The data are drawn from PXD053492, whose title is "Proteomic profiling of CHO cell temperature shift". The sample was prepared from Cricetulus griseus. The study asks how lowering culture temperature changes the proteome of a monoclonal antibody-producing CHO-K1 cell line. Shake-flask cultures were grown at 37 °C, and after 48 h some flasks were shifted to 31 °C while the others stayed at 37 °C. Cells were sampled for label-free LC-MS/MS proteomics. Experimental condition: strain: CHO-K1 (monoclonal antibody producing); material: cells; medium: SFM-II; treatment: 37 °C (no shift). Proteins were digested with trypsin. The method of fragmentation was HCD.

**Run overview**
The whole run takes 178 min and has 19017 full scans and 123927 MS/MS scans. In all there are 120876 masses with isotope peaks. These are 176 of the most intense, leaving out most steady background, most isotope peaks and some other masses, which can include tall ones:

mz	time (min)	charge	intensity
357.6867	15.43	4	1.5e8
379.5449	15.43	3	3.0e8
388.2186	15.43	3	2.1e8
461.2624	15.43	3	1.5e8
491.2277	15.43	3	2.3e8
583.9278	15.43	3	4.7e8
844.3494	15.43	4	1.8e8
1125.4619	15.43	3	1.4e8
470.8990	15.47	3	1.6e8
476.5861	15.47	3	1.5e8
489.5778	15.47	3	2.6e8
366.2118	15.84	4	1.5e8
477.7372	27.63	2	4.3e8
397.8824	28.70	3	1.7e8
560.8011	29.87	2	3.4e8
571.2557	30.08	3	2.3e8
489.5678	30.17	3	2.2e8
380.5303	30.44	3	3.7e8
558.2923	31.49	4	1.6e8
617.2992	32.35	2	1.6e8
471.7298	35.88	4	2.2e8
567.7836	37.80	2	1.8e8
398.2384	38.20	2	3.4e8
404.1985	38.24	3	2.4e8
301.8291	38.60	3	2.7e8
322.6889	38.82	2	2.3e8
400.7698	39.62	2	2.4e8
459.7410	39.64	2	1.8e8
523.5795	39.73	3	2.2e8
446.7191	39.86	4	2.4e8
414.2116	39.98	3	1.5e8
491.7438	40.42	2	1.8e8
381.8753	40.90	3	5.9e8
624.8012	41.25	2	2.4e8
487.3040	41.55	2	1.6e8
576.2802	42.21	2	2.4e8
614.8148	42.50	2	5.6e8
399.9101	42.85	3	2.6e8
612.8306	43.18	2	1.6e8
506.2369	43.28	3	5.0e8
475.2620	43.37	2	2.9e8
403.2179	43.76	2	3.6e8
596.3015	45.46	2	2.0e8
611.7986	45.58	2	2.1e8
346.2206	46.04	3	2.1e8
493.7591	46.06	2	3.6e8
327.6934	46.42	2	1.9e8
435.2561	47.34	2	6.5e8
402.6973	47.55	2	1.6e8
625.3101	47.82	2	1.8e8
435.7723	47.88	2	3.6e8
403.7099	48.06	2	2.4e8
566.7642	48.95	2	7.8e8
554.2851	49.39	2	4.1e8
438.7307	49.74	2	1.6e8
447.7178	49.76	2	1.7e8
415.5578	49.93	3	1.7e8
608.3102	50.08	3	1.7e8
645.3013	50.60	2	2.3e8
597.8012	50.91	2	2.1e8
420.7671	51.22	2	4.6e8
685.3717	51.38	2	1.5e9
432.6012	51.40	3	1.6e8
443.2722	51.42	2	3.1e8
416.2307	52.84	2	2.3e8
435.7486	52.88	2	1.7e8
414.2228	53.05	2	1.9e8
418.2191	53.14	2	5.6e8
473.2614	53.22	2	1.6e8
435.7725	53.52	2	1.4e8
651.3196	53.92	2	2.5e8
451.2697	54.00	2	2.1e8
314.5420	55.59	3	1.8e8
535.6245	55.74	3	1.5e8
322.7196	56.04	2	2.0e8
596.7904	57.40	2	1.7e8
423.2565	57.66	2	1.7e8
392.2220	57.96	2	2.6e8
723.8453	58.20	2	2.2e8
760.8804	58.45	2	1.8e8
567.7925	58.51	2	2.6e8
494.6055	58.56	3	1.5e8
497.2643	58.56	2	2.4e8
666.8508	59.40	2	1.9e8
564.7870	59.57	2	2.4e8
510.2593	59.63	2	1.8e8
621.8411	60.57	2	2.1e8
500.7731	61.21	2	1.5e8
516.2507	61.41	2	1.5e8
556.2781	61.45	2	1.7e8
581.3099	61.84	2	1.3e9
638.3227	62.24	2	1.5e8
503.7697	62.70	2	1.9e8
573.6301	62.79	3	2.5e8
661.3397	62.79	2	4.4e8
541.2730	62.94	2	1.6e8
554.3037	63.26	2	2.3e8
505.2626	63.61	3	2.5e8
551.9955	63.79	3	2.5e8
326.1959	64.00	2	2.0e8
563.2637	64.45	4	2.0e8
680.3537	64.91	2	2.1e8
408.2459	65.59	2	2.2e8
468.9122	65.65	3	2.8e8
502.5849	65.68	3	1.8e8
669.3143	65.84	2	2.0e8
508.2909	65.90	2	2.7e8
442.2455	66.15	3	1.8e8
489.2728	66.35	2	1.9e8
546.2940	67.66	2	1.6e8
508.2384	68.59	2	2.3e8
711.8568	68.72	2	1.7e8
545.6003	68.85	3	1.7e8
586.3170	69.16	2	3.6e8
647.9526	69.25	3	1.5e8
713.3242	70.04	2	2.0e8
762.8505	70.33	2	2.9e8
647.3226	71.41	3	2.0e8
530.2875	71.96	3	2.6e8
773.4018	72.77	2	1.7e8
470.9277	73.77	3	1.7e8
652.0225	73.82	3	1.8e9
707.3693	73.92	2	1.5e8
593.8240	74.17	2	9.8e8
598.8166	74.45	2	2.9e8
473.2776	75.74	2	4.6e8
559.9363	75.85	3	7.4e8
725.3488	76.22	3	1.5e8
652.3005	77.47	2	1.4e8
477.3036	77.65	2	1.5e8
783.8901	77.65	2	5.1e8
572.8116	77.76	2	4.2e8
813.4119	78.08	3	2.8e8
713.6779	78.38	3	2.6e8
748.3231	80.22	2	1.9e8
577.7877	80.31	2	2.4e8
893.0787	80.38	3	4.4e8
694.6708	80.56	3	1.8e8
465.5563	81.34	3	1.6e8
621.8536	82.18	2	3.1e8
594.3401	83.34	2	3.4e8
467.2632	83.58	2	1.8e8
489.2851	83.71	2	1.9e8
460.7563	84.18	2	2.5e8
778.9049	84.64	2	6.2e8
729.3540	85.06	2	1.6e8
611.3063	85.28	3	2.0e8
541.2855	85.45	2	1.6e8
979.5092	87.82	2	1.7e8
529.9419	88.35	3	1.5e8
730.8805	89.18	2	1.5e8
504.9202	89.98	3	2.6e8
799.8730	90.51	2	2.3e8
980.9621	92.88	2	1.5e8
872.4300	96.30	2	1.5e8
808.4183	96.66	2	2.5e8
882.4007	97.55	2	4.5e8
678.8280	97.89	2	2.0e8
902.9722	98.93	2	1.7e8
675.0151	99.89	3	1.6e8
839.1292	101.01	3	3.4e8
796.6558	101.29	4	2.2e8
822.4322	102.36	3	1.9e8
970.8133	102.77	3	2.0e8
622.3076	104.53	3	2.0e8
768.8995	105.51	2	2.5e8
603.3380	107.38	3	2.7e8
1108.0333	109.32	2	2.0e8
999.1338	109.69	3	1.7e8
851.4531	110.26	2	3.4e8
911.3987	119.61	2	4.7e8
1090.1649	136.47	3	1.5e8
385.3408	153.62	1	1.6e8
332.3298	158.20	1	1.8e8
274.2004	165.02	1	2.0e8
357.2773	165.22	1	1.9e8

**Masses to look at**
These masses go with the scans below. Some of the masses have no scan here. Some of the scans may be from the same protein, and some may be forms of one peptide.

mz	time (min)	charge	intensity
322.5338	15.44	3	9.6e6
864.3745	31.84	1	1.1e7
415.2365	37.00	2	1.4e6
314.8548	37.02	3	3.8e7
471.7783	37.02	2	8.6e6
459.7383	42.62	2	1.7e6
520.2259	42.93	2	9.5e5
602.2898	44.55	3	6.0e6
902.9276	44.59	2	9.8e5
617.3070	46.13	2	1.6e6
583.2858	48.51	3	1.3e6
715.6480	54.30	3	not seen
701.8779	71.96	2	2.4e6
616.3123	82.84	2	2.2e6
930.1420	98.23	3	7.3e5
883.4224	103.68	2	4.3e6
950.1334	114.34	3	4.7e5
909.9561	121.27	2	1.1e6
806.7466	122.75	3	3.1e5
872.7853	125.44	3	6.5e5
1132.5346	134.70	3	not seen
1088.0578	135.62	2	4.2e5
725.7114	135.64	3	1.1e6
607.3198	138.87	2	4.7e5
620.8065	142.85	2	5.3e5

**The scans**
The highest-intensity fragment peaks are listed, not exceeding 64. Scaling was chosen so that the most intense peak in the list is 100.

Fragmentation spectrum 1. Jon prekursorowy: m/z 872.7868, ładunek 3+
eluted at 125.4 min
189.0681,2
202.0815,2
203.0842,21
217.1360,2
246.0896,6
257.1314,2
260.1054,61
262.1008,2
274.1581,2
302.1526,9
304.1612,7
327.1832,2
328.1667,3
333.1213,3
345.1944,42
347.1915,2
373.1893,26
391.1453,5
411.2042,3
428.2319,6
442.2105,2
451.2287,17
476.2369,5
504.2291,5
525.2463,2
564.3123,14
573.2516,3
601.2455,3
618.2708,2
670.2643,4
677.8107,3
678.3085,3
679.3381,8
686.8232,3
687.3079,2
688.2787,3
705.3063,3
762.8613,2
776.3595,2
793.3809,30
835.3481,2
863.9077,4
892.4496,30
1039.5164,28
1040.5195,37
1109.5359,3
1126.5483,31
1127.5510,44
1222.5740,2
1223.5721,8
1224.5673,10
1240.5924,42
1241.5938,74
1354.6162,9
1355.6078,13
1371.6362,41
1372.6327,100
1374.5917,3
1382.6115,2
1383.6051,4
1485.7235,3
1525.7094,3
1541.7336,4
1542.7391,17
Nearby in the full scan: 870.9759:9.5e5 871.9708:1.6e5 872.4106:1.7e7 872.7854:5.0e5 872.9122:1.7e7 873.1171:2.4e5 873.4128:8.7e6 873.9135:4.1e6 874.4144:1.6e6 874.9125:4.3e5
Ranking: none found

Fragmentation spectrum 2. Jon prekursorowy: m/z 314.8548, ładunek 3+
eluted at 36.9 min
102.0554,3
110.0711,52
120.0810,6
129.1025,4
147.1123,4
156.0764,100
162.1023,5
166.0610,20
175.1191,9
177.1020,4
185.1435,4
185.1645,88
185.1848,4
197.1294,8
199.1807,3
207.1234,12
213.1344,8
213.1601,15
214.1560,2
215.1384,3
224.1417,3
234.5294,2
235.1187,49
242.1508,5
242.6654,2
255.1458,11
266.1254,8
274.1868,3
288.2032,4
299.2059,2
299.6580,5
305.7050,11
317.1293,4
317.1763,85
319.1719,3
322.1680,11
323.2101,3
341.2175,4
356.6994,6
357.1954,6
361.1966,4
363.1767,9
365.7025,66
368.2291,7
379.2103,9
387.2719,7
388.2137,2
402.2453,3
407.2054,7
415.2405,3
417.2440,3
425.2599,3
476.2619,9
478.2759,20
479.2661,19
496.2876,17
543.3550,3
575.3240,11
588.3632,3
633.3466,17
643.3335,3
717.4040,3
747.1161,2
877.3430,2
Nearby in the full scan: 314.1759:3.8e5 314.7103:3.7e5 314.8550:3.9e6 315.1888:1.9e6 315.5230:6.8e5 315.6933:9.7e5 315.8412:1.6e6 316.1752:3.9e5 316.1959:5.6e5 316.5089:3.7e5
Ranking: {"LVPHQLVH": 0.99}
From: Cytochrome c oxidase subunit 5B, mitochondrial (LOC100768321, G3H1Q7)
Fragment matches:
- Imm-H, 110.07
- y1, 156.08
- a2, 185.16
- internal VP, 197.13
- internal PH-CO, 207.12
- b2, 213.16
- internal QL-CO, 214.16
- b4 2+, 224.14
- internal PH, 235.12
- internal QL, 242.15
- y2, 255.15
- internal HQ, 266.13
- y5 2+, 317.18
- internal QLV, 341.22
- internal PHQ, 363.18
- y6 2+, 365.70
- y3, 368.23
- internal HQL, 379.21
- y7 2+, 415.24
- internal PHQL, 476.26
- y4-H2O, 478.28
- y4-NH3, 479.27
- y4, 496.29
- b5, 575.32
- y5, 633.35

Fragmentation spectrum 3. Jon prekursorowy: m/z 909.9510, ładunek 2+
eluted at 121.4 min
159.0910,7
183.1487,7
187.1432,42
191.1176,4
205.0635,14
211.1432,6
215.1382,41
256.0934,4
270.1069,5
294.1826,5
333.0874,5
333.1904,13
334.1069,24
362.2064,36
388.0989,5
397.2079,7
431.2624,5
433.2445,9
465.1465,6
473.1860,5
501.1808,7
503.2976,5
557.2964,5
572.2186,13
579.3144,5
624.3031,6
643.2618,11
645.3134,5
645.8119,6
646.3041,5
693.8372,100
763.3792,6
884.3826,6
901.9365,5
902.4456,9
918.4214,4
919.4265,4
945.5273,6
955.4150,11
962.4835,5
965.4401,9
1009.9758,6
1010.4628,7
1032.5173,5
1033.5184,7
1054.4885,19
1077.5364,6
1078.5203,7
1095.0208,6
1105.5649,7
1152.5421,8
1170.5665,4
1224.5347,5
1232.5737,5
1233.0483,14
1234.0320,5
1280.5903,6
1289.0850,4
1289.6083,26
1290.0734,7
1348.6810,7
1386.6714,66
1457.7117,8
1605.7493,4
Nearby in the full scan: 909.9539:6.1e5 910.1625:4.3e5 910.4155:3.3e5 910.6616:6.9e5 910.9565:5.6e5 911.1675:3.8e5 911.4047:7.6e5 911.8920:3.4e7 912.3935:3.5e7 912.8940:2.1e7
Ranking: {"TIFAPPNISDMEAVWK": 0.99}
From: Vesicle-associated membrane protein-associated protein A (Vapa, A0A9J7FD42)
Fragment matches:
- Imm-W, 159.09
- a2, 187.14
- b2, 215.14
- y2, 333.19
- internal SDM, 334.11
- b3, 362.21
- b4, 433.24
- y4, 503.30
- y11 2+, 645.31
- y11 2+ 13C, 645.81
- y12 2+, 693.84
- y6, 763.38
- y8, 965.44
- y9, 1078.52
- y11, 1289.61
- y12, 1386.67
- y13, 1457.71

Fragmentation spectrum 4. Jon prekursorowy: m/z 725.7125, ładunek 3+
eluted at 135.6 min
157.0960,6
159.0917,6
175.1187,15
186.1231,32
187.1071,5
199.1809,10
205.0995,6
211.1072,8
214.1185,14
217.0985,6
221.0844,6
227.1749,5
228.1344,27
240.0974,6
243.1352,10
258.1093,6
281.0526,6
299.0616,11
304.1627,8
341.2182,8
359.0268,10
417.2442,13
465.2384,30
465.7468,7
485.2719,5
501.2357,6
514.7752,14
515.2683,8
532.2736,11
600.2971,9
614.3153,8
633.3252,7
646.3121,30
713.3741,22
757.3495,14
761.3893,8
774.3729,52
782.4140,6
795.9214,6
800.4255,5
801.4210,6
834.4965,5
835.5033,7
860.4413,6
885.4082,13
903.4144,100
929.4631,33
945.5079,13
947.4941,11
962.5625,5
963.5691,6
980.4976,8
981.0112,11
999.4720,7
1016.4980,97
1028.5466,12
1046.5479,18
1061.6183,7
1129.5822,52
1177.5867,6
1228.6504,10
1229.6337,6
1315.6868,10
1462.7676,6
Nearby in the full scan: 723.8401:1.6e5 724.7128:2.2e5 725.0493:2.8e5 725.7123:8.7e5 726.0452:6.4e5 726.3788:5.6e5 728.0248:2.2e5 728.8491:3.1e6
Ranking: {"VQSGLDLFSVLLEQNDLER": 0.99}
From: FAS-associated death domain protein (Fadd, G3HQ71)
Fragment matches:
- y1, 175.12
- internal SV, 187.11
- internal LL-CO, 199.18
- b2-NH3, 211.11
- internal LL, 227.17
- b2, 228.13
- internal EQ-H2O, 240.10
- internal LE, 243.14
- internal EQ, 258.11
- y2, 304.16
- y3, 417.24
- b5, 485.27
- y4, 532.27
- b6, 600.30
- y5, 646.31
- b7, 713.37
- y6-NH3, 757.35
- y6, 774.37
- b8, 860.44
- y7-H2O, 885.41
- y7, 903.41
- b9-H2O, 929.46
- b9, 947.49
- y8-NH3, 999.47
- y8, 1016.50
- b10-H2O, 1028.55
- b10, 1046.55
- y9, 1129.58
- y10, 1228.65
- y11, 1315.69
- y12, 1462.77

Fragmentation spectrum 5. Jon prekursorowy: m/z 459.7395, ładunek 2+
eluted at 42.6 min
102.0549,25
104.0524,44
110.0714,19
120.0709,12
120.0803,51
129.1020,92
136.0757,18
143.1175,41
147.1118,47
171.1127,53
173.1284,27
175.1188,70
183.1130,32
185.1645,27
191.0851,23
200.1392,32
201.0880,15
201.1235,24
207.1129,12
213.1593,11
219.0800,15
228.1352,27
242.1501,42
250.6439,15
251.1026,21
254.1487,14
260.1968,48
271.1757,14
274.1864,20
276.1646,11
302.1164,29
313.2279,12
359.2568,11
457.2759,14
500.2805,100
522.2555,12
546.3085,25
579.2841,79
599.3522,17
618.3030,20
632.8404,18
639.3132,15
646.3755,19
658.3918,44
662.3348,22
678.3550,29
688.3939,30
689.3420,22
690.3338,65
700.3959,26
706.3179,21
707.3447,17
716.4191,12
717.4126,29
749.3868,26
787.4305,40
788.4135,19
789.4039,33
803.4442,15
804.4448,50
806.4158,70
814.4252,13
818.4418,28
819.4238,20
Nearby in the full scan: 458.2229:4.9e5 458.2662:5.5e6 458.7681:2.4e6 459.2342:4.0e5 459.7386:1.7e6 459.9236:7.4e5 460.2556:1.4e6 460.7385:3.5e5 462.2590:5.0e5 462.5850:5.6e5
Ranking: {"MSTVPEVR": 0.99}
From: Kinesin-like protein KIF2C (KIF2C, P70096)
Fragment matches:
- Imm-E, 102.05
- Imm-M, 104.05
- y1, 175.12
- a2, 191.09
- b2, 219.08
- y4 2+, 250.64
- y2, 274.19
- b3-H2O, 302.12
- y4, 500.28
- y5, 599.35
- y6, 700.40
- y7, 787.43

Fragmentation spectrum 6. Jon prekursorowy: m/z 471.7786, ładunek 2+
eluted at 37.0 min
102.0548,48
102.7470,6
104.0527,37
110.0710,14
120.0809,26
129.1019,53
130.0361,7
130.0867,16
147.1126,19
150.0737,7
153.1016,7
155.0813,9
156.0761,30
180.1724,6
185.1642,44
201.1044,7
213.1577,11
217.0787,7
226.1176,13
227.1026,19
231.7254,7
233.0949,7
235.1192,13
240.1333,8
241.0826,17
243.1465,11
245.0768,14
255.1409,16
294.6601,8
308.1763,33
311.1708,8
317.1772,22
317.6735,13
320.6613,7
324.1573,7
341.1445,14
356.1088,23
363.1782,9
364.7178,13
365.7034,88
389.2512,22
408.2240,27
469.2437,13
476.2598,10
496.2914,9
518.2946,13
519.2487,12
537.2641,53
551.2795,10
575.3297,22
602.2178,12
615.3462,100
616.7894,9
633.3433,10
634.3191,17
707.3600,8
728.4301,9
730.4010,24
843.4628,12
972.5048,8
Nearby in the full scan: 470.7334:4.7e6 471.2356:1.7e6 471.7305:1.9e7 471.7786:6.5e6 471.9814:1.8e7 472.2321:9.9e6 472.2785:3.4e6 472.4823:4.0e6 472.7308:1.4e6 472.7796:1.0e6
Same neutral mass as scan 2, at another charge and at about the same time. Recurring here: that scan's b2, b5, y1, y2, y4, y5, y5 2+ and y6 2+.
Ranking: {"LVPHQLVH": 0.99}
From: Cytochrome c oxidase subunit 5B, mitochondrial (LOC100768321, G3H1Q7)
Fragment matches:
- Imm-H, 110.07
- y1, 156.08
- a2, 185.16
- b2, 213.16
- y4-NH3 2+, 240.13
- y2, 255.14
- y5 2+, 317.18
- internal PHQ, 363.18
- y6 2+, 365.70
- internal PHQL, 476.26
- y4, 496.29
- b5, 575.33
- y5, 633.34
- y6, 730.40

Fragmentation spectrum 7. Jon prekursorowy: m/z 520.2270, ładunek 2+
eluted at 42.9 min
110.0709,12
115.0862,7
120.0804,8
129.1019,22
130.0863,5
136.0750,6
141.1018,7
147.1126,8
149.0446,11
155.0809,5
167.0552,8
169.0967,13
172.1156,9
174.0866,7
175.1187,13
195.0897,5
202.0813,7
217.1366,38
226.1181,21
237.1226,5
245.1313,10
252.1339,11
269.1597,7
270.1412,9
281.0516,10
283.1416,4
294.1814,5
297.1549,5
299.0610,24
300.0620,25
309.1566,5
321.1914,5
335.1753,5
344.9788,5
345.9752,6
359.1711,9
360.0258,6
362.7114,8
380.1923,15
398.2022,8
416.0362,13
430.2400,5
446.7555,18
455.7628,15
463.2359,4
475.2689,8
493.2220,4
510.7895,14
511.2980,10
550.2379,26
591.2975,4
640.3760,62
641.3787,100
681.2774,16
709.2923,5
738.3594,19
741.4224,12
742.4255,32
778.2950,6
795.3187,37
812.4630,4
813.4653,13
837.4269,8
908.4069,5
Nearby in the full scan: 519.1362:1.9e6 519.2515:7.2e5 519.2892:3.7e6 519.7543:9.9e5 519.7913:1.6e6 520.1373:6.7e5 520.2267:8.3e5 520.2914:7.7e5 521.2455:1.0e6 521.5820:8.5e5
Ranking: {"MLNMGSAC[Carbamidomethyl]R": 0.99}
From: Kinesin-like protein KIF2C (KIF2C, P70096)
Fragment matches:
- y1, 175.12
- a2, 217.14
- b2, 245.13
- b3, 359.17
- y4, 493.22
- y5, 550.24
- y6, 681.28
- y7-NH3, 778.30
- y7, 795.32
- y8, 908.41

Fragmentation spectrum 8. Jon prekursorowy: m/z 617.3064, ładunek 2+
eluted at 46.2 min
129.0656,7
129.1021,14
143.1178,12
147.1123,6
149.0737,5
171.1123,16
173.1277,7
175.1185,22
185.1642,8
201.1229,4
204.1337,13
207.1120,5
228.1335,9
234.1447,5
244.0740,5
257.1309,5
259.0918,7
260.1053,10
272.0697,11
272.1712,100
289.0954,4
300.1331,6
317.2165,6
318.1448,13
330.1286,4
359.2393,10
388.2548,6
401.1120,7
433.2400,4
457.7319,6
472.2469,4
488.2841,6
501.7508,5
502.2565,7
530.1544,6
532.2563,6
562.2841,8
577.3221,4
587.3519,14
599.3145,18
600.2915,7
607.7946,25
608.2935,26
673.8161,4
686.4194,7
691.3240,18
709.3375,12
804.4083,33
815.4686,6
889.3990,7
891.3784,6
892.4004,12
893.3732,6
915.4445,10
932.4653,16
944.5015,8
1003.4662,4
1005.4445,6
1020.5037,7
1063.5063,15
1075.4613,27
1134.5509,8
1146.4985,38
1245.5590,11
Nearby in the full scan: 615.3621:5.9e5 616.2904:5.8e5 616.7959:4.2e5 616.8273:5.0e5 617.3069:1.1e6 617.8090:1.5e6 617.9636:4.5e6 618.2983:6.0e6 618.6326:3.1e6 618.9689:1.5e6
Ranking: {"VAMQLEEQASK": 0.99}
From: Kinesin-like protein KIF2C (KIF2C, P70096)
Fragment matches:
- y1-H2O, 129.10
- a2, 143.12
- y1, 147.11
- b2, 171.11
- y2, 234.14
- y4, 433.24
- y8-H2O 2+, 457.73
- y9 2+, 532.26
- y5, 562.28
- y6, 691.32
- y7, 804.41
- y8-NH3, 915.44
- y8, 932.47
- y9, 1063.51
- y10, 1134.55

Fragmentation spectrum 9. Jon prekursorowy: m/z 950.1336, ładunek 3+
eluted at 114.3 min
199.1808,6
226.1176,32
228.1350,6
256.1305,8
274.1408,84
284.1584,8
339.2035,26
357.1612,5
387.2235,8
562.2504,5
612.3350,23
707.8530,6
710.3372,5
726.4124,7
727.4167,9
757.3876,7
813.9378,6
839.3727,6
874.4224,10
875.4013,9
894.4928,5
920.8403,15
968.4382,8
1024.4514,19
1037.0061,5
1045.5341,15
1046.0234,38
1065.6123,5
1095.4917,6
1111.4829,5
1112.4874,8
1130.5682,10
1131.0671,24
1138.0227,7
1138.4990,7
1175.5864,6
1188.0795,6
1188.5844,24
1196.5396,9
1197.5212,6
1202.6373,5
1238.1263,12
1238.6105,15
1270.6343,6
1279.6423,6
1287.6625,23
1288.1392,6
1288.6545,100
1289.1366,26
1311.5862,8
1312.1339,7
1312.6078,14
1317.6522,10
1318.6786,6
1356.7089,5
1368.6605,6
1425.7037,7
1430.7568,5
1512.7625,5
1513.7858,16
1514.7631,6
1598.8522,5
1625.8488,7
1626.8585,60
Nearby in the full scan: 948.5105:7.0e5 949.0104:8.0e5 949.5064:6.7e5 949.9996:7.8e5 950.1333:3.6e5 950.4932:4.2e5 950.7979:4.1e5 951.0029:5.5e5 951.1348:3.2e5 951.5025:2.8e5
Ranking: {"IC[Carbamidomethyl]TVDGIPARLDILDTAGQEEFGAMR": 0.90}
From: Ras-related protein R-Ras isoform X1 (Rras, A0A3L7HHL3)
Fragment matches:
- b3-H2O, 357.16
- y6, 710.34
- y7, 839.37
- y16-H2O 2+, 874.42
- y9, 1024.45
- y19-NH3 2+, 1037.01
- y19 2+, 1045.53
- y10, 1095.49
- y21 2+, 1130.57
- y21 2+ 13C, 1131.07
- y22 2+, 1188.08
- y11, 1196.54
- y24-NH3 2+, 1279.64
- y24 2+, 1288.14
- y12, 1311.59

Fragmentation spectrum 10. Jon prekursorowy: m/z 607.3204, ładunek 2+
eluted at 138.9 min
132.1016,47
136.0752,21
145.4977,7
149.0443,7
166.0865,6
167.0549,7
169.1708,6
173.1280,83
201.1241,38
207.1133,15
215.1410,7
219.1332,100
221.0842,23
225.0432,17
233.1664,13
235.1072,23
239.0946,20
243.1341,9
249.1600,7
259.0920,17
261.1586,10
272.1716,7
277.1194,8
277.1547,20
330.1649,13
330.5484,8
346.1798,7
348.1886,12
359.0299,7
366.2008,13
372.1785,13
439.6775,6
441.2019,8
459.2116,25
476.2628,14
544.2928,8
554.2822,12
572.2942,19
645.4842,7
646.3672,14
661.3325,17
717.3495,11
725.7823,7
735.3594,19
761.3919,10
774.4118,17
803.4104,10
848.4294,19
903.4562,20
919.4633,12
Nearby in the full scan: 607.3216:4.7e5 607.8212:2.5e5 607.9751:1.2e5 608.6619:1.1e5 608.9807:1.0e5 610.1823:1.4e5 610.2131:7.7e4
Ranking: {"SLEEIYLFSL": 0.99}
From: Small ribosomal subunit protein uS5 (RPS2, P46791)
Fragment matches:
- y1, 132.10
- Imm-Y, 136.08
- a2, 173.13
- b2, 201.12
- internal FS-CO, 207.11
- y2, 219.13
- internal LF-CO, 233.17
- internal FS, 235.11
- internal LE, 243.13
- internal IY-CO, 249.16
- internal EE, 259.09
- internal LF, 261.16
- internal IY, 277.15
- b3, 330.16
- y3-H2O, 348.19
- y3, 366.20
- internal LEE, 372.18
- b4-H2O, 441.20
- b4, 459.21
- a5, 544.29
- b5-H2O, 554.28
- b5, 572.29
- b6-H2O, 717.35
- b6, 735.36
- b7, 848.43

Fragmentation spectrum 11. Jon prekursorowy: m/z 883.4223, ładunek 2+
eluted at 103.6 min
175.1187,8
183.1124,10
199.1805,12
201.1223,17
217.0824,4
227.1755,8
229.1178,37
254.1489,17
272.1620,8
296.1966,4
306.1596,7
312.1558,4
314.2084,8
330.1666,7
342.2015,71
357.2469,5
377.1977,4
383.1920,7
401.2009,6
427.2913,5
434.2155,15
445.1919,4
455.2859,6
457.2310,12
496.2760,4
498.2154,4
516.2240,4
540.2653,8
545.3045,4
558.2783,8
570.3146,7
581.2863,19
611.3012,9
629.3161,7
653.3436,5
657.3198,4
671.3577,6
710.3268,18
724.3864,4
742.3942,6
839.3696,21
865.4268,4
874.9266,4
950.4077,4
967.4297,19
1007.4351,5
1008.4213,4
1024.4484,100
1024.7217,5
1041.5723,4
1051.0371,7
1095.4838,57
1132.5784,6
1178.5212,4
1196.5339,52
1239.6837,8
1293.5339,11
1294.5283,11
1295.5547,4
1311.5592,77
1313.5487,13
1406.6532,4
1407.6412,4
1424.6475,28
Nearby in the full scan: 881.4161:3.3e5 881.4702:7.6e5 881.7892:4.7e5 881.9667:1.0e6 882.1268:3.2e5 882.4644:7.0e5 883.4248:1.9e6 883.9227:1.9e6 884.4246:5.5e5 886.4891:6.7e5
Compared with scan 9, the neutral mass is about 1082.55 Da lighter. Recurring here: that scan's y6, y7, y9, y10, y11 and y12.
Ranking: {"LDILDTAGQEEFGAMR": 0.99}
From: Ras-related protein R-Ras isoform X1 (Rras, A0A3L7HHL3)
Fragment matches:
- y1, 175.12
- internal IL-CO, 199.18
- a2, 201.12
- internal DT, 217.08
- internal IL, 227.18
- b2, 229.12
- y2, 306.16
- internal LDT-H2O, 312.16
- a3, 314.21
- internal LDT, 330.17
- b3, 342.20
- y3, 377.20
- internal LDTA, 401.20
- a4, 427.29
- y4, 434.22
- b4, 455.29
- internal DILD, 457.23
- b5, 570.31
- y5, 581.29
- b6-H2O, 653.34
- b6, 671.36
- y6, 710.33
- b7-H2O, 724.39
- b7, 742.39
- y7, 839.37
- y8-NH3, 950.41
- y8, 967.43
- y9-NH3, 1007.44
- y9, 1024.45
- y10, 1095.48
- y11-H2O, 1178.52
- y11, 1196.53
- y12-H2O, 1293.53
- y12-NH3, 1294.53
- y12, 1311.56
- y13, 1424.65

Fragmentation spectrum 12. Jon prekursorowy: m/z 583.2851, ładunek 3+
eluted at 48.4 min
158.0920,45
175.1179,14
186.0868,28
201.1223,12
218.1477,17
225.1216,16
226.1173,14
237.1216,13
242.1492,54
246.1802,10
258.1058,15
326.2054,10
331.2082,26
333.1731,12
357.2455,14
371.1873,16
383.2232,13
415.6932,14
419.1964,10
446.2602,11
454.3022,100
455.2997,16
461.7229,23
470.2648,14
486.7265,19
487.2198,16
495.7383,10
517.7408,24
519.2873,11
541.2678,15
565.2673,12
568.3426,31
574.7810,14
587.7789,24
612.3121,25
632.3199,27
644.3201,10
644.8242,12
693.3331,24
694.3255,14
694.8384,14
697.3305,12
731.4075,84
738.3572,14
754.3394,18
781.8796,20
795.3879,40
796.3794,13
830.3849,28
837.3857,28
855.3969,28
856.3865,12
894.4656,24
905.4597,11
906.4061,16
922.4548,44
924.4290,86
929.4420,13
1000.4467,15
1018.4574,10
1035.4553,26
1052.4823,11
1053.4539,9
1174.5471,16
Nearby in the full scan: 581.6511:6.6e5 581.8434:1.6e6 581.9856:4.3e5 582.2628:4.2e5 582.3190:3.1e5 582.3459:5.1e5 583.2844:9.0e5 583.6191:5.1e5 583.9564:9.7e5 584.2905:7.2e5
Ranking: {"NASSTLSSAVHSQCVTR": 0.99}
From: Methylosome protein WDR77 (Wdr77, A0A9J7JBS8)
Fragment matches:
- a2, 158.09
- y1, 175.12
- b2, 186.09
- y7 2+, 415.69
- y11 2+, 587.78
- y12 2+, 644.32
- y12 2+ 13C, 644.82
- y6, 693.33
- y13 2+, 694.84
- y14 2+, 738.36
- y15 2+, 781.88
- y7, 830.38
- y8, 929.44
- y11, 1174.55

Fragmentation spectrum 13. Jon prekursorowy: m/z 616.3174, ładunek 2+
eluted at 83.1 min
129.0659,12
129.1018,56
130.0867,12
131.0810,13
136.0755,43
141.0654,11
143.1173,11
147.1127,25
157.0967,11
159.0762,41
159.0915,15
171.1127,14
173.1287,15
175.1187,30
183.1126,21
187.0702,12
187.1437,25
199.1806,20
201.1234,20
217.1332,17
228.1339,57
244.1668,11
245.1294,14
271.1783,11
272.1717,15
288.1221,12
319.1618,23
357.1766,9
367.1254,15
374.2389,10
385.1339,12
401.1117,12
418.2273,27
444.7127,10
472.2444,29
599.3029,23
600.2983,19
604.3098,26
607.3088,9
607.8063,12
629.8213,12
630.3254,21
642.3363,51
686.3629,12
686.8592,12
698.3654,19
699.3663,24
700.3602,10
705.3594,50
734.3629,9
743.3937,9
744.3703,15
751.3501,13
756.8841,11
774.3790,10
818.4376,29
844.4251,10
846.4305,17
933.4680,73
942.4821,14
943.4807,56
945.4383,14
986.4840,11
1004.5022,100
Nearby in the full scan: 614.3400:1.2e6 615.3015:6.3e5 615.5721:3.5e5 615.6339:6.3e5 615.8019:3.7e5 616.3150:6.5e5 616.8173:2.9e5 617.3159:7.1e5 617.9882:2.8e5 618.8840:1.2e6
Ranking: {"AGVADLTWVGDK": 0.99}
From: Methylosome protein WDR77 (Wdr77, A0A9J7JBS8)
Fragment matches:
- b2, 129.07
- y1-H2O, 129.10
- y1-NH3, 130.09
- y1, 147.11
- Imm-W, 159.09
- b3, 228.13
- y3, 319.16
- y4, 418.23
- y5, 604.31
- parent-H2O 2+, 607.31
- parent-NH3 2+, 607.81
- y6, 705.36
- y7, 818.44
- y8, 933.47
- y9-H2O, 986.48
- y9, 1004.50

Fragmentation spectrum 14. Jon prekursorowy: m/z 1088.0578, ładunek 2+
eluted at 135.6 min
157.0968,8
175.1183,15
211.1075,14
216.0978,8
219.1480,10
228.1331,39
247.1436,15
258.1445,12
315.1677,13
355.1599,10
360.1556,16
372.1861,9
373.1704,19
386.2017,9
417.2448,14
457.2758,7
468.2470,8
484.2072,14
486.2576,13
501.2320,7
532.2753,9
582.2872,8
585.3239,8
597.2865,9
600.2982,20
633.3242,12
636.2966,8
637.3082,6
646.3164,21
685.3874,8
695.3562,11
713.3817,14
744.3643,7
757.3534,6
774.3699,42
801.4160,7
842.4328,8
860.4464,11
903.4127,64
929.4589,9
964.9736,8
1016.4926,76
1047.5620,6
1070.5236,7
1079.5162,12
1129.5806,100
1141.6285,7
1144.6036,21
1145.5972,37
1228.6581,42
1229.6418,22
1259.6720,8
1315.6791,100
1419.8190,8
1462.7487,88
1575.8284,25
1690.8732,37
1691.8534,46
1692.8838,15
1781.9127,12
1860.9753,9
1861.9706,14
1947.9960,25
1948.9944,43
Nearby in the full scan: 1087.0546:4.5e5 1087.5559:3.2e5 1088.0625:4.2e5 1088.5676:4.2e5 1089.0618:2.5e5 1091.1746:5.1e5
The same neutral mass as scan 4, at another charge and at about the same time. Shared peaks include scan 4's y5, y6, y7, y8, y9, y10, y11 and y12.
Ranking: {"VQSGLDLFSVLLEQNDLER": 0.90}
From: FAS-associated death domain protein (Fadd, G3HQ71)
Fragment matches:
- y1, 175.12
- b2-NH3, 211.11
- internal QS, 216.10
- b2, 228.13
- internal SGL, 258.14
- b3, 315.17
- b4-NH3, 355.16
- b4, 372.19
- internal SGLD, 373.17
- internal QSGL, 386.20
- y3, 417.24
- b5-NH3, 468.25
- y4, 532.28
- b6-H2O, 582.29
- b6, 600.30
- y5, 646.32
- a7, 685.39
- b7, 713.38
- y6-NH3, 757.35
- y6, 774.37
- b8-H2O, 842.43
- b8, 860.45
- y7, 903.41
- b9-H2O, 929.46
- y8, 1016.49
- y9, 1129.58
- b11-H2O, 1141.63
- y10, 1228.66
- y11, 1315.68
- y12, 1462.75
- y13, 1575.83
- y14, 1690.87
- y16, 1860.98
- y16 13C, 1861.97
- y17, 1948.00
- y17 13C, 1948.99

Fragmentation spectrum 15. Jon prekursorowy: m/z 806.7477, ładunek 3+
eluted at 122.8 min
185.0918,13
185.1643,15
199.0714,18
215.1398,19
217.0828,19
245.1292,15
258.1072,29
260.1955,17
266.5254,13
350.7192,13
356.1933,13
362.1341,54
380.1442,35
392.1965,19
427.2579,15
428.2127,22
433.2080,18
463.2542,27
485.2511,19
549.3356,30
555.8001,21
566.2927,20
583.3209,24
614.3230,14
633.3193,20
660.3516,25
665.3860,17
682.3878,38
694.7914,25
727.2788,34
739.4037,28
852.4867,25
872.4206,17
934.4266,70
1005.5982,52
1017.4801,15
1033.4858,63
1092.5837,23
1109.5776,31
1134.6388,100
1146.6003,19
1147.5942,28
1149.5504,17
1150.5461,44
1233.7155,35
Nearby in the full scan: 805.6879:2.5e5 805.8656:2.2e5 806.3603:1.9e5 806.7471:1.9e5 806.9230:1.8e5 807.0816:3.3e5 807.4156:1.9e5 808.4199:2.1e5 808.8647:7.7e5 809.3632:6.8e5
Ranking: {"QQVQVVGLQEYLVNC[Carbamidomethyl]ADDVIK": 0.99}
From: Kinesin-like protein KIF2C (KIF2C, P70096)
Fragment matches:
- y2, 260.20
- b3, 356.19
- internal GLQE, 428.21
- b5-NH3, 566.29
- b5, 583.32
- y6, 660.35
- b6, 682.39
- b7, 739.40
- b8, 852.49
- y8, 934.43
- y9, 1033.49
- b10-NH3, 1092.58
- b10, 1109.58
- y10, 1146.60

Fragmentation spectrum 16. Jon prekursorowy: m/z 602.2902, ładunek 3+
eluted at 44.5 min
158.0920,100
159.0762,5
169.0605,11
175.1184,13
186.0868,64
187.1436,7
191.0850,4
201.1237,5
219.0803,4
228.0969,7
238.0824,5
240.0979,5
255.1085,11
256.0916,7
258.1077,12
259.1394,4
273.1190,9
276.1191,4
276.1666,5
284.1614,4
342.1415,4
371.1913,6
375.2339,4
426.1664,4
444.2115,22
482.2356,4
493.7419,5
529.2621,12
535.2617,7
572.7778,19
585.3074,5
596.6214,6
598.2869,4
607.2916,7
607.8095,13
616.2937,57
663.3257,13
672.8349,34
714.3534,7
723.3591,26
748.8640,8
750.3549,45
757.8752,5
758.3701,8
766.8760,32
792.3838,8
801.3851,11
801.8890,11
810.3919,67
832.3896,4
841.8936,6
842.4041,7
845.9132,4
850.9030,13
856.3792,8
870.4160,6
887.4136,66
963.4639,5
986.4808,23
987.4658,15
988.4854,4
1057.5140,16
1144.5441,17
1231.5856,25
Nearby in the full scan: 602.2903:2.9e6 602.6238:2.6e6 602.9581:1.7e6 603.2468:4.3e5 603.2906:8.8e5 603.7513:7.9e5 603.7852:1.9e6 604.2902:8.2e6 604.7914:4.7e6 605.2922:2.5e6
Relative to scan 12, the neutral mass is about 57.02 Da heavier. Recurring here: that scan's b2 and y1. Shifted by that mass, divided by the ion's charge: scan 12's y6 to 750.35, y7 to 887.41, y7 2+ to 444.21, y11 to 1231.59, y11 2+ to 616.29.
Ranking: {"NASSTLSSAVHSQC[Carbamidomethyl]VTR": 0.99}
From: Methylosome protein WDR77 (Wdr77, A0A9J7JBS8)
Fragment matches:
- a2, 158.09
- internal AS, 159.08
- b2-NH3, 169.06
- y1, 175.12
- b2, 186.09
- internal LS, 201.12
- b3-H2O, 255.11
- b3-NH3, 256.09
- internal SST-H2O, 258.11
- y2-NH3, 259.14
- b3, 273.12
- internal SST, 276.12
- y2, 276.17
- b4-H2O, 342.14
- y3, 375.23
- y7 2+, 444.21
- y8 2+, 493.74
- y9 2+, 529.26
- y4, 535.26
- y10 2+, 572.78
- y11-H2O 2+, 607.29
- y11 2+, 616.29
- y5, 663.33
- y12 2+, 672.83
- y13-H2O 2+, 714.35
- y13 2+, 723.36
- y6, 750.35
- y14-H2O 2+, 757.88
- y14-H2O 2+ 13C, 758.37
- y14 2+, 766.88
- y15 2+, 810.39
- y16 2+, 845.91
- y7, 887.41
- y8, 986.48
- y9, 1057.51
- y10, 1144.54
- y11, 1231.59

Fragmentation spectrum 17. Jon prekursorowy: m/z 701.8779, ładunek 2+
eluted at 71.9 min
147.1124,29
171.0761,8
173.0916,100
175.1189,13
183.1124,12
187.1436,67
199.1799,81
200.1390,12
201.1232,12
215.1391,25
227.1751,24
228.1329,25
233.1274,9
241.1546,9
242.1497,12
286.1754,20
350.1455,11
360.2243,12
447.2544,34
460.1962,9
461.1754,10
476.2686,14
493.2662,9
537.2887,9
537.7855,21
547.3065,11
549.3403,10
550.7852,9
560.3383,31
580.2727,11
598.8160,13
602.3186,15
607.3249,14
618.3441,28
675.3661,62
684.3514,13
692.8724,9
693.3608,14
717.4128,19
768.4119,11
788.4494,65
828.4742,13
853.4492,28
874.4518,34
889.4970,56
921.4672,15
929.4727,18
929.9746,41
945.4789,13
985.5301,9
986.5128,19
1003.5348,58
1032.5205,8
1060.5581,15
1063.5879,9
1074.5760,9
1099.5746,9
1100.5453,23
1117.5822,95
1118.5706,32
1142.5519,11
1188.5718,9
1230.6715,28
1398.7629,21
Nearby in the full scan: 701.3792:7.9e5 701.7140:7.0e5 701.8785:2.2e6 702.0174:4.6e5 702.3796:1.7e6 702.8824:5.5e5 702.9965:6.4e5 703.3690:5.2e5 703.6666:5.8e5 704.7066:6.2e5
Ranking: {"TALNNTLDLSNVK": 0.99}
From: WASH complex subunit 5 (Washc5, A0A9J7K1W0)
Fragment matches:
- y1, 147.11
- b2, 173.09
- internal LS-H2O, 183.11
- internal TL-CO, 187.14
- internal LN-CO, 200.14
- internal LS, 201.12
- internal TL, 215.14
- internal LN, 228.13
- b3, 286.18
- y3, 360.22
- y4, 447.25
- y9-H2O 2+, 493.27
- y10-NH3 2+, 550.79
- y5, 560.34
- y11-NH3 2+, 607.32
- y6, 675.37
- parent-H2O 2+, 692.87
- parent-NH3 2+, 693.36
- y7, 788.45
- y8, 889.50
- y9-H2O, 985.53
- y9-NH3, 986.51
- y9, 1003.53
- y10-H2O, 1099.57
- y10-NH3, 1100.55
- y10, 1117.58
- y11, 1230.67
Probable second peptide in the scan: LIQPDHPQISQQVAASLEK, 3+, precursor 701.38. Ions: b2 227.18, y4 476.27, y5 547.31, y6 618.34, y7 717.41, y10 1060.56, y13 1398.76

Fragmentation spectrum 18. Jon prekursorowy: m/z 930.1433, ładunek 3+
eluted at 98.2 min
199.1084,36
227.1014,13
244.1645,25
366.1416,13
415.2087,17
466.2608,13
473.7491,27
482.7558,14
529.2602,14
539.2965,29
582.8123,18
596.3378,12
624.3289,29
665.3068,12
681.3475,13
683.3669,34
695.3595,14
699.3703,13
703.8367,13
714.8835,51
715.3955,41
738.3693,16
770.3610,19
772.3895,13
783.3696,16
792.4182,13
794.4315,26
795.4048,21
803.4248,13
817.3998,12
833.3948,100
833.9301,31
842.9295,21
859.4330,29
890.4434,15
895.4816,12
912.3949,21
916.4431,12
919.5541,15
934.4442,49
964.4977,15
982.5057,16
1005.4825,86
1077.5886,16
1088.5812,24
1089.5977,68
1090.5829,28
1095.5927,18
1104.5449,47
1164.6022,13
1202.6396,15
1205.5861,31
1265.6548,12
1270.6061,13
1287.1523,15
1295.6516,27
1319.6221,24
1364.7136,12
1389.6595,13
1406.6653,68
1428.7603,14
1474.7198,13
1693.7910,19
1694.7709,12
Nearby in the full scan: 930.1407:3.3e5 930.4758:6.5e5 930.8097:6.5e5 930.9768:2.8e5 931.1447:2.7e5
Ranking: {"TPPGIASAVTSISTVSNTVATPASYHMK": 0.98}
From: Vesicle-associated membrane protein-associated protein A (Vapa, A0A9J7FD42)
Fragment matches:
- b2, 199.11
- y3, 415.21
- b5, 466.26
- a7, 596.34
- b7, 624.33
- y5, 665.31
- b8, 695.36
- y13 2+, 703.84
- b9, 794.43
- y7, 833.39
- b10, 895.48
- y8-H2O, 916.44
- y8, 934.44
- b11-H2O, 964.50
- b11, 982.51
- y9, 1005.48
- b12-H2O, 1077.59
- b12, 1095.59
- y10, 1104.54
- b13-H2O, 1164.60
- y11, 1205.59
- b14-H2O, 1265.65
- y26-NH3 2+, 1287.15
- y26 2+, 1295.65
- y12, 1319.62
- b15-H2O, 1364.71
- y13-NH3, 1389.66
- y13, 1406.67
- y16, 1693.79

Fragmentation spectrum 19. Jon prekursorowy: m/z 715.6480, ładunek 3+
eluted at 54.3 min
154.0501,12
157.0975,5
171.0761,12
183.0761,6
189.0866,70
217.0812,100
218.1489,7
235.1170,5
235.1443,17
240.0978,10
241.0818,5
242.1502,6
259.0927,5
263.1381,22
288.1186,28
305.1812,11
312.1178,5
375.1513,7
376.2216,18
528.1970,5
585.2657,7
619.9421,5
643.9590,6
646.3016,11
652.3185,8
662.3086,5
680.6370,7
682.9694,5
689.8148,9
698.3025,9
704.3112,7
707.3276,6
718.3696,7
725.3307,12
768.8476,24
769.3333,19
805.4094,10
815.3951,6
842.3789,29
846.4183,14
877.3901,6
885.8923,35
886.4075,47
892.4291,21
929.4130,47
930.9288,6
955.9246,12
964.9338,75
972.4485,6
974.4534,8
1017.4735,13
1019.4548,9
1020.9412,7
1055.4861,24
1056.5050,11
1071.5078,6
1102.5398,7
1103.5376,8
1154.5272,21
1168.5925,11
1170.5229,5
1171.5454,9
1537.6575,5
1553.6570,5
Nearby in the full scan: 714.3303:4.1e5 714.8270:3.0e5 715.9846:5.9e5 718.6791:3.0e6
Ranking: {"SEASSFSASHHMAYFEASAK": 0.99}
From: Ras-related protein R-Ras isoform X1 (Rras, A0A3L7HHL3)
Fragment matches:
- a2, 189.09
- b2, 217.08
- y2, 218.15
- b3, 288.12
- y3, 305.18
- b4, 375.15
- y4, 376.22
- y17 3+, 619.94
- y11 2+, 646.30
- y6, 652.32
- y12 2+, 689.81
- y13 2+, 725.33
- y14 2+, 768.85
- y7, 815.40
- y15 2+, 842.38
- y16-NH3 2+, 877.39
- y16 2+, 885.89
- y17 2+, 929.41
- y18-H2O 2+, 955.92
- y18 2+, 964.93
- y9, 1017.47
- y19-NH3 2+, 1020.94
- y10, 1154.53

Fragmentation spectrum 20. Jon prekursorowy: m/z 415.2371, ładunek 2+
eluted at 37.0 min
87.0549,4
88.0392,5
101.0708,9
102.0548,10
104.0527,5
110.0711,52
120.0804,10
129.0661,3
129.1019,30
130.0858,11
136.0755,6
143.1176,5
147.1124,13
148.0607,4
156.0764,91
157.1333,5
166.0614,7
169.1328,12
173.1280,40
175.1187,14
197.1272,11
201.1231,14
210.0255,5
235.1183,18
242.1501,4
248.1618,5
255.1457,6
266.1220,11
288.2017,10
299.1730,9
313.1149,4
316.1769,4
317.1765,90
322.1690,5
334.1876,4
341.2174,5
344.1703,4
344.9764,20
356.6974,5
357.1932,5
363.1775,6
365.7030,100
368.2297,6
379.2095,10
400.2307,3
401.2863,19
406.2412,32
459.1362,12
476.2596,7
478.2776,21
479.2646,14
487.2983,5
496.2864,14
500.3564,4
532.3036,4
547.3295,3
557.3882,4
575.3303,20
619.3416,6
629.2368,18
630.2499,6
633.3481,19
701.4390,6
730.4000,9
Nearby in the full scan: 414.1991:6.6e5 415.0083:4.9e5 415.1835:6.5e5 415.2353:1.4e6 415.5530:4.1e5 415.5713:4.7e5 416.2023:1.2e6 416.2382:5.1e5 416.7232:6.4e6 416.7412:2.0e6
Against scan 2, the neutral mass is about 113.08 Da lighter. The two peak together, so the shorter may have broken off the longer in the ion source. Shared peaks include that scan's y1, y2, y3, y4, y5, y5 2+ and y6 2+.
Ranking: {"VPHQLVH": 0.99}
From: Cytochrome c oxidase subunit 5B, mitochondrial (LOC100768321, G3H1Q7)
Fragment matches:
- Imm-Q, 101.07
- Imm-H, 110.07
- y1, 156.08
- a2, 169.13
- b2, 197.13
- internal PH, 235.12
- internal QL, 242.15
- y2, 255.15
- b3-H2O, 316.18
- y5 2+, 317.18
- b3, 334.19
- internal QLV, 341.22
- y6-NH3 2+, 357.19
- internal PHQ, 363.18
- y6 2+, 365.70
- y3, 368.23
- internal HQL, 379.21
- internal PHQL, 476.26
- y4-H2O, 478.28
- y4-NH3, 479.26
- y4, 496.29
- b5, 575.33
- y5, 633.35
- y6, 730.40

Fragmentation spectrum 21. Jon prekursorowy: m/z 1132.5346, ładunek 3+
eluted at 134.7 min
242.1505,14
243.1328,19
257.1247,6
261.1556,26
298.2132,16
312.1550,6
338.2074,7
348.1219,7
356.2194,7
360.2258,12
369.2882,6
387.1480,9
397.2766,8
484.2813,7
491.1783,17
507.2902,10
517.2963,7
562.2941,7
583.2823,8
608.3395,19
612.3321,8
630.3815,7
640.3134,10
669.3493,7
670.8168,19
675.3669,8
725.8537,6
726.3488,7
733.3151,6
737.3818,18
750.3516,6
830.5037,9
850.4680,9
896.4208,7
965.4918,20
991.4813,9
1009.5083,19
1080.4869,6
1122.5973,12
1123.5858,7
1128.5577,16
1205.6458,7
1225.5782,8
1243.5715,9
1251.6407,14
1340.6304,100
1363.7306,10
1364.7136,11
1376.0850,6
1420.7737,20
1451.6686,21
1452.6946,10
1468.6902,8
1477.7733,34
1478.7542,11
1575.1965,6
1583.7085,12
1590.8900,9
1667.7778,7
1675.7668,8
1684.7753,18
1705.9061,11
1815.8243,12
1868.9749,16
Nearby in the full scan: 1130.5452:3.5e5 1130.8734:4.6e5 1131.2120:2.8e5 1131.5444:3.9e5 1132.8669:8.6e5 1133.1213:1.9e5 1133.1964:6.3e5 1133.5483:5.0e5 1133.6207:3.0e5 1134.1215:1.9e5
Ranking: {"EIIQQGPGWLELSEMTDQPDYDLETFVNK": 0.99}
From: Kinesin-like protein KIF2C (KIF2C, P70096)
Fragment matches:
- internal IQ, 242.15
- b2, 243.13
- internal QQ, 257.12
- y2, 261.16
- b3-H2O, 338.21
- internal SEM, 348.12
- b3, 356.22
- y3, 360.23
- b4, 484.28
- internal PDYD, 491.18
- y4, 507.29
- internal PGWLE, 583.28
- y5, 608.34
- b5, 612.33
- b6, 669.35
- y11 2+, 670.82
- y12-H2O 2+, 725.85
- y12-NH3 2+, 726.35
- y6, 737.38
- y7, 850.47
- y8, 965.49
- b9-H2O, 991.48
- b9, 1009.51
- b10, 1122.60
- y9, 1128.56
- y10-H2O, 1225.58
- y10, 1243.57
- b11, 1251.64
- y11, 1340.63
- b12, 1364.71
- y12-NH3, 1451.67
- y12, 1468.69
- y13, 1583.71
- y14, 1684.78
- y15, 1815.82
Probable second peptide in the scan: IIAVYDLGGGTFDISILEIQK, 2+, precursor 1133.12. Ions: b3 298.21, y4 517.30, y5 630.38, b6 675.37, y13 1420.77, y16 1705.91

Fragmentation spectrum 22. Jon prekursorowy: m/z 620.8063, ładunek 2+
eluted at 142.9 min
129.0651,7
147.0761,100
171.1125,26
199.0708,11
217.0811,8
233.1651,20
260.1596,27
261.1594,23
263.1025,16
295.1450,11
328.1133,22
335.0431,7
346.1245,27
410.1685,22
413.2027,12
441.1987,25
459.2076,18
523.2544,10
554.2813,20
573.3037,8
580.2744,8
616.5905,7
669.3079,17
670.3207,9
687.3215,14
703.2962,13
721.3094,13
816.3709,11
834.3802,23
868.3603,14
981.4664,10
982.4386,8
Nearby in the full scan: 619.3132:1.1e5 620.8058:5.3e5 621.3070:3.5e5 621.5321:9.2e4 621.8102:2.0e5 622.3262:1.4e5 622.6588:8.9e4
Ranking: {"ESEIIDFFLGA": 0.99}
From: Small ribosomal subunit protein uS5 (RPS2, P46791)
Fragment matches:
- y2-H2O, 129.07
- y2, 147.08
- internal LG, 171.11
- b2-H2O, 199.07
- b2, 217.08
- internal FL-CO, 233.17
- y3, 260.16
- internal FL, 261.16
- internal DF, 263.10
- internal FF, 295.15
- b3-H2O, 328.11
- b3, 346.12
- internal DFF, 410.17
- b4-H2O, 441.20
- b4, 459.21
- internal IDFF, 523.25
- b5-H2O, 554.28
- b6-H2O, 669.31
- b6, 687.32
- b7-H2O, 816.37
- b7, 834.38
- b8, 981.47

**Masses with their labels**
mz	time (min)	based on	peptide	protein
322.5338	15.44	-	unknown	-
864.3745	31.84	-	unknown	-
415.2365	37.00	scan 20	VPHQLVH	Cytochrome c oxidase subunit 5B, mitochondrial (G3H1Q7)
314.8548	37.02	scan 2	LVPHQLVH	Cytochrome c oxidase subunit 5B, mitochondrial (G3H1Q7)
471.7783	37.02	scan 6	LVPHQLVH	Cytochrome c oxidase subunit 5B, mitochondrial (G3H1Q7)
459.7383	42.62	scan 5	MSTVPEVR	KIF2C
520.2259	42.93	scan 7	MLNMGSAC[Carbamidomethyl]R	KIF2C
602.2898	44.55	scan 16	NASSTLSSAVHSQC[Carbamidomethyl]VTR	Wdr77
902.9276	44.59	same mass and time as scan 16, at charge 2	NASSTLSSAVHSQC[Carbamidomethyl]VTR	Wdr77
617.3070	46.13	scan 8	VAMQLEEQASK	KIF2C
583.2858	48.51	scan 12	NASSTLSSAVHSQCVTR	Wdr77
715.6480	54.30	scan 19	SEASSFSASHHMAYFEASAK	Rras
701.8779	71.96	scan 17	TALNNTLDLSNVK	Washc5
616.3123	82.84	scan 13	AGVADLTWVGDK	Wdr77
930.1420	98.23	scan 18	TPPGIASAVTSISTVSNTVATPASYHMK	Vapa
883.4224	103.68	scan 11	LDILDTAGQEEFGAMR	Rras
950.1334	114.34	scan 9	IC[Carbamidomethyl]TVDGIPARLDILDTAGQEEFGAMR	Rras
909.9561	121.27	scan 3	TIFAPPNISDMEAVWK	Vapa
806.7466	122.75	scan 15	QQVQVVGLQEYLVNC[Carbamidomethyl]ADDVIK	KIF2C
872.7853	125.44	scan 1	unknown	-
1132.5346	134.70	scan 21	EIIQQGPGWLELSEMTDQPDYDLETFVNK	KIF2C
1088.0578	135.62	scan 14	VQSGLDLFSVLLEQNDLER	Fadd
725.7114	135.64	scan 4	VQSGLDLFSVLLEQNDLER	Fadd
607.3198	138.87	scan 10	SLEEIYLFSL	RPS2
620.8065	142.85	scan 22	ESEIIDFFLGA	RPS2

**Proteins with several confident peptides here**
- Scans 2, 6 and 20: 2 peptides of Cytochrome c oxidase subunit 5B, mitochondrial (LOC100768321, G3H1Q7). These scans cover residues 122-129 of its 129 residues.
- Scans 3 and 18: 2 peptides of Vesicle-associated membrane protein-associated protein A (Vapa, A0A9J7FD42). These scans cover residues 99-114 and 142-169 of its 290 residues.
- Scans 5, 7, 8, 15 and 21: 5 peptides of Kinesin-like protein KIF2C (KIF2C, P70096). These scans cover residues 111-118, 421-450, 647-675 and 699-709 of its 718 residues.
- Scans 9, 11 and 19: 3 peptides of Ras-related protein R-Ras isoform X1 (Rras, A0A3L7HHL3). These scans cover residues 69-94 and 155-174 of its 218 residues.
- Scans 10 and 22: 2 peptides of Small ribosomal subunit protein uS5 (RPS2, P46791). These scans cover residues 17-26 and 30-40 of its 202 residues.
- Scans 12, 13 and 16: 2 peptides of Methylosome protein WDR77 (Wdr77, A0A9J7JBS8). These scans cover residues 81-92 and 244-260 of its 342 residues.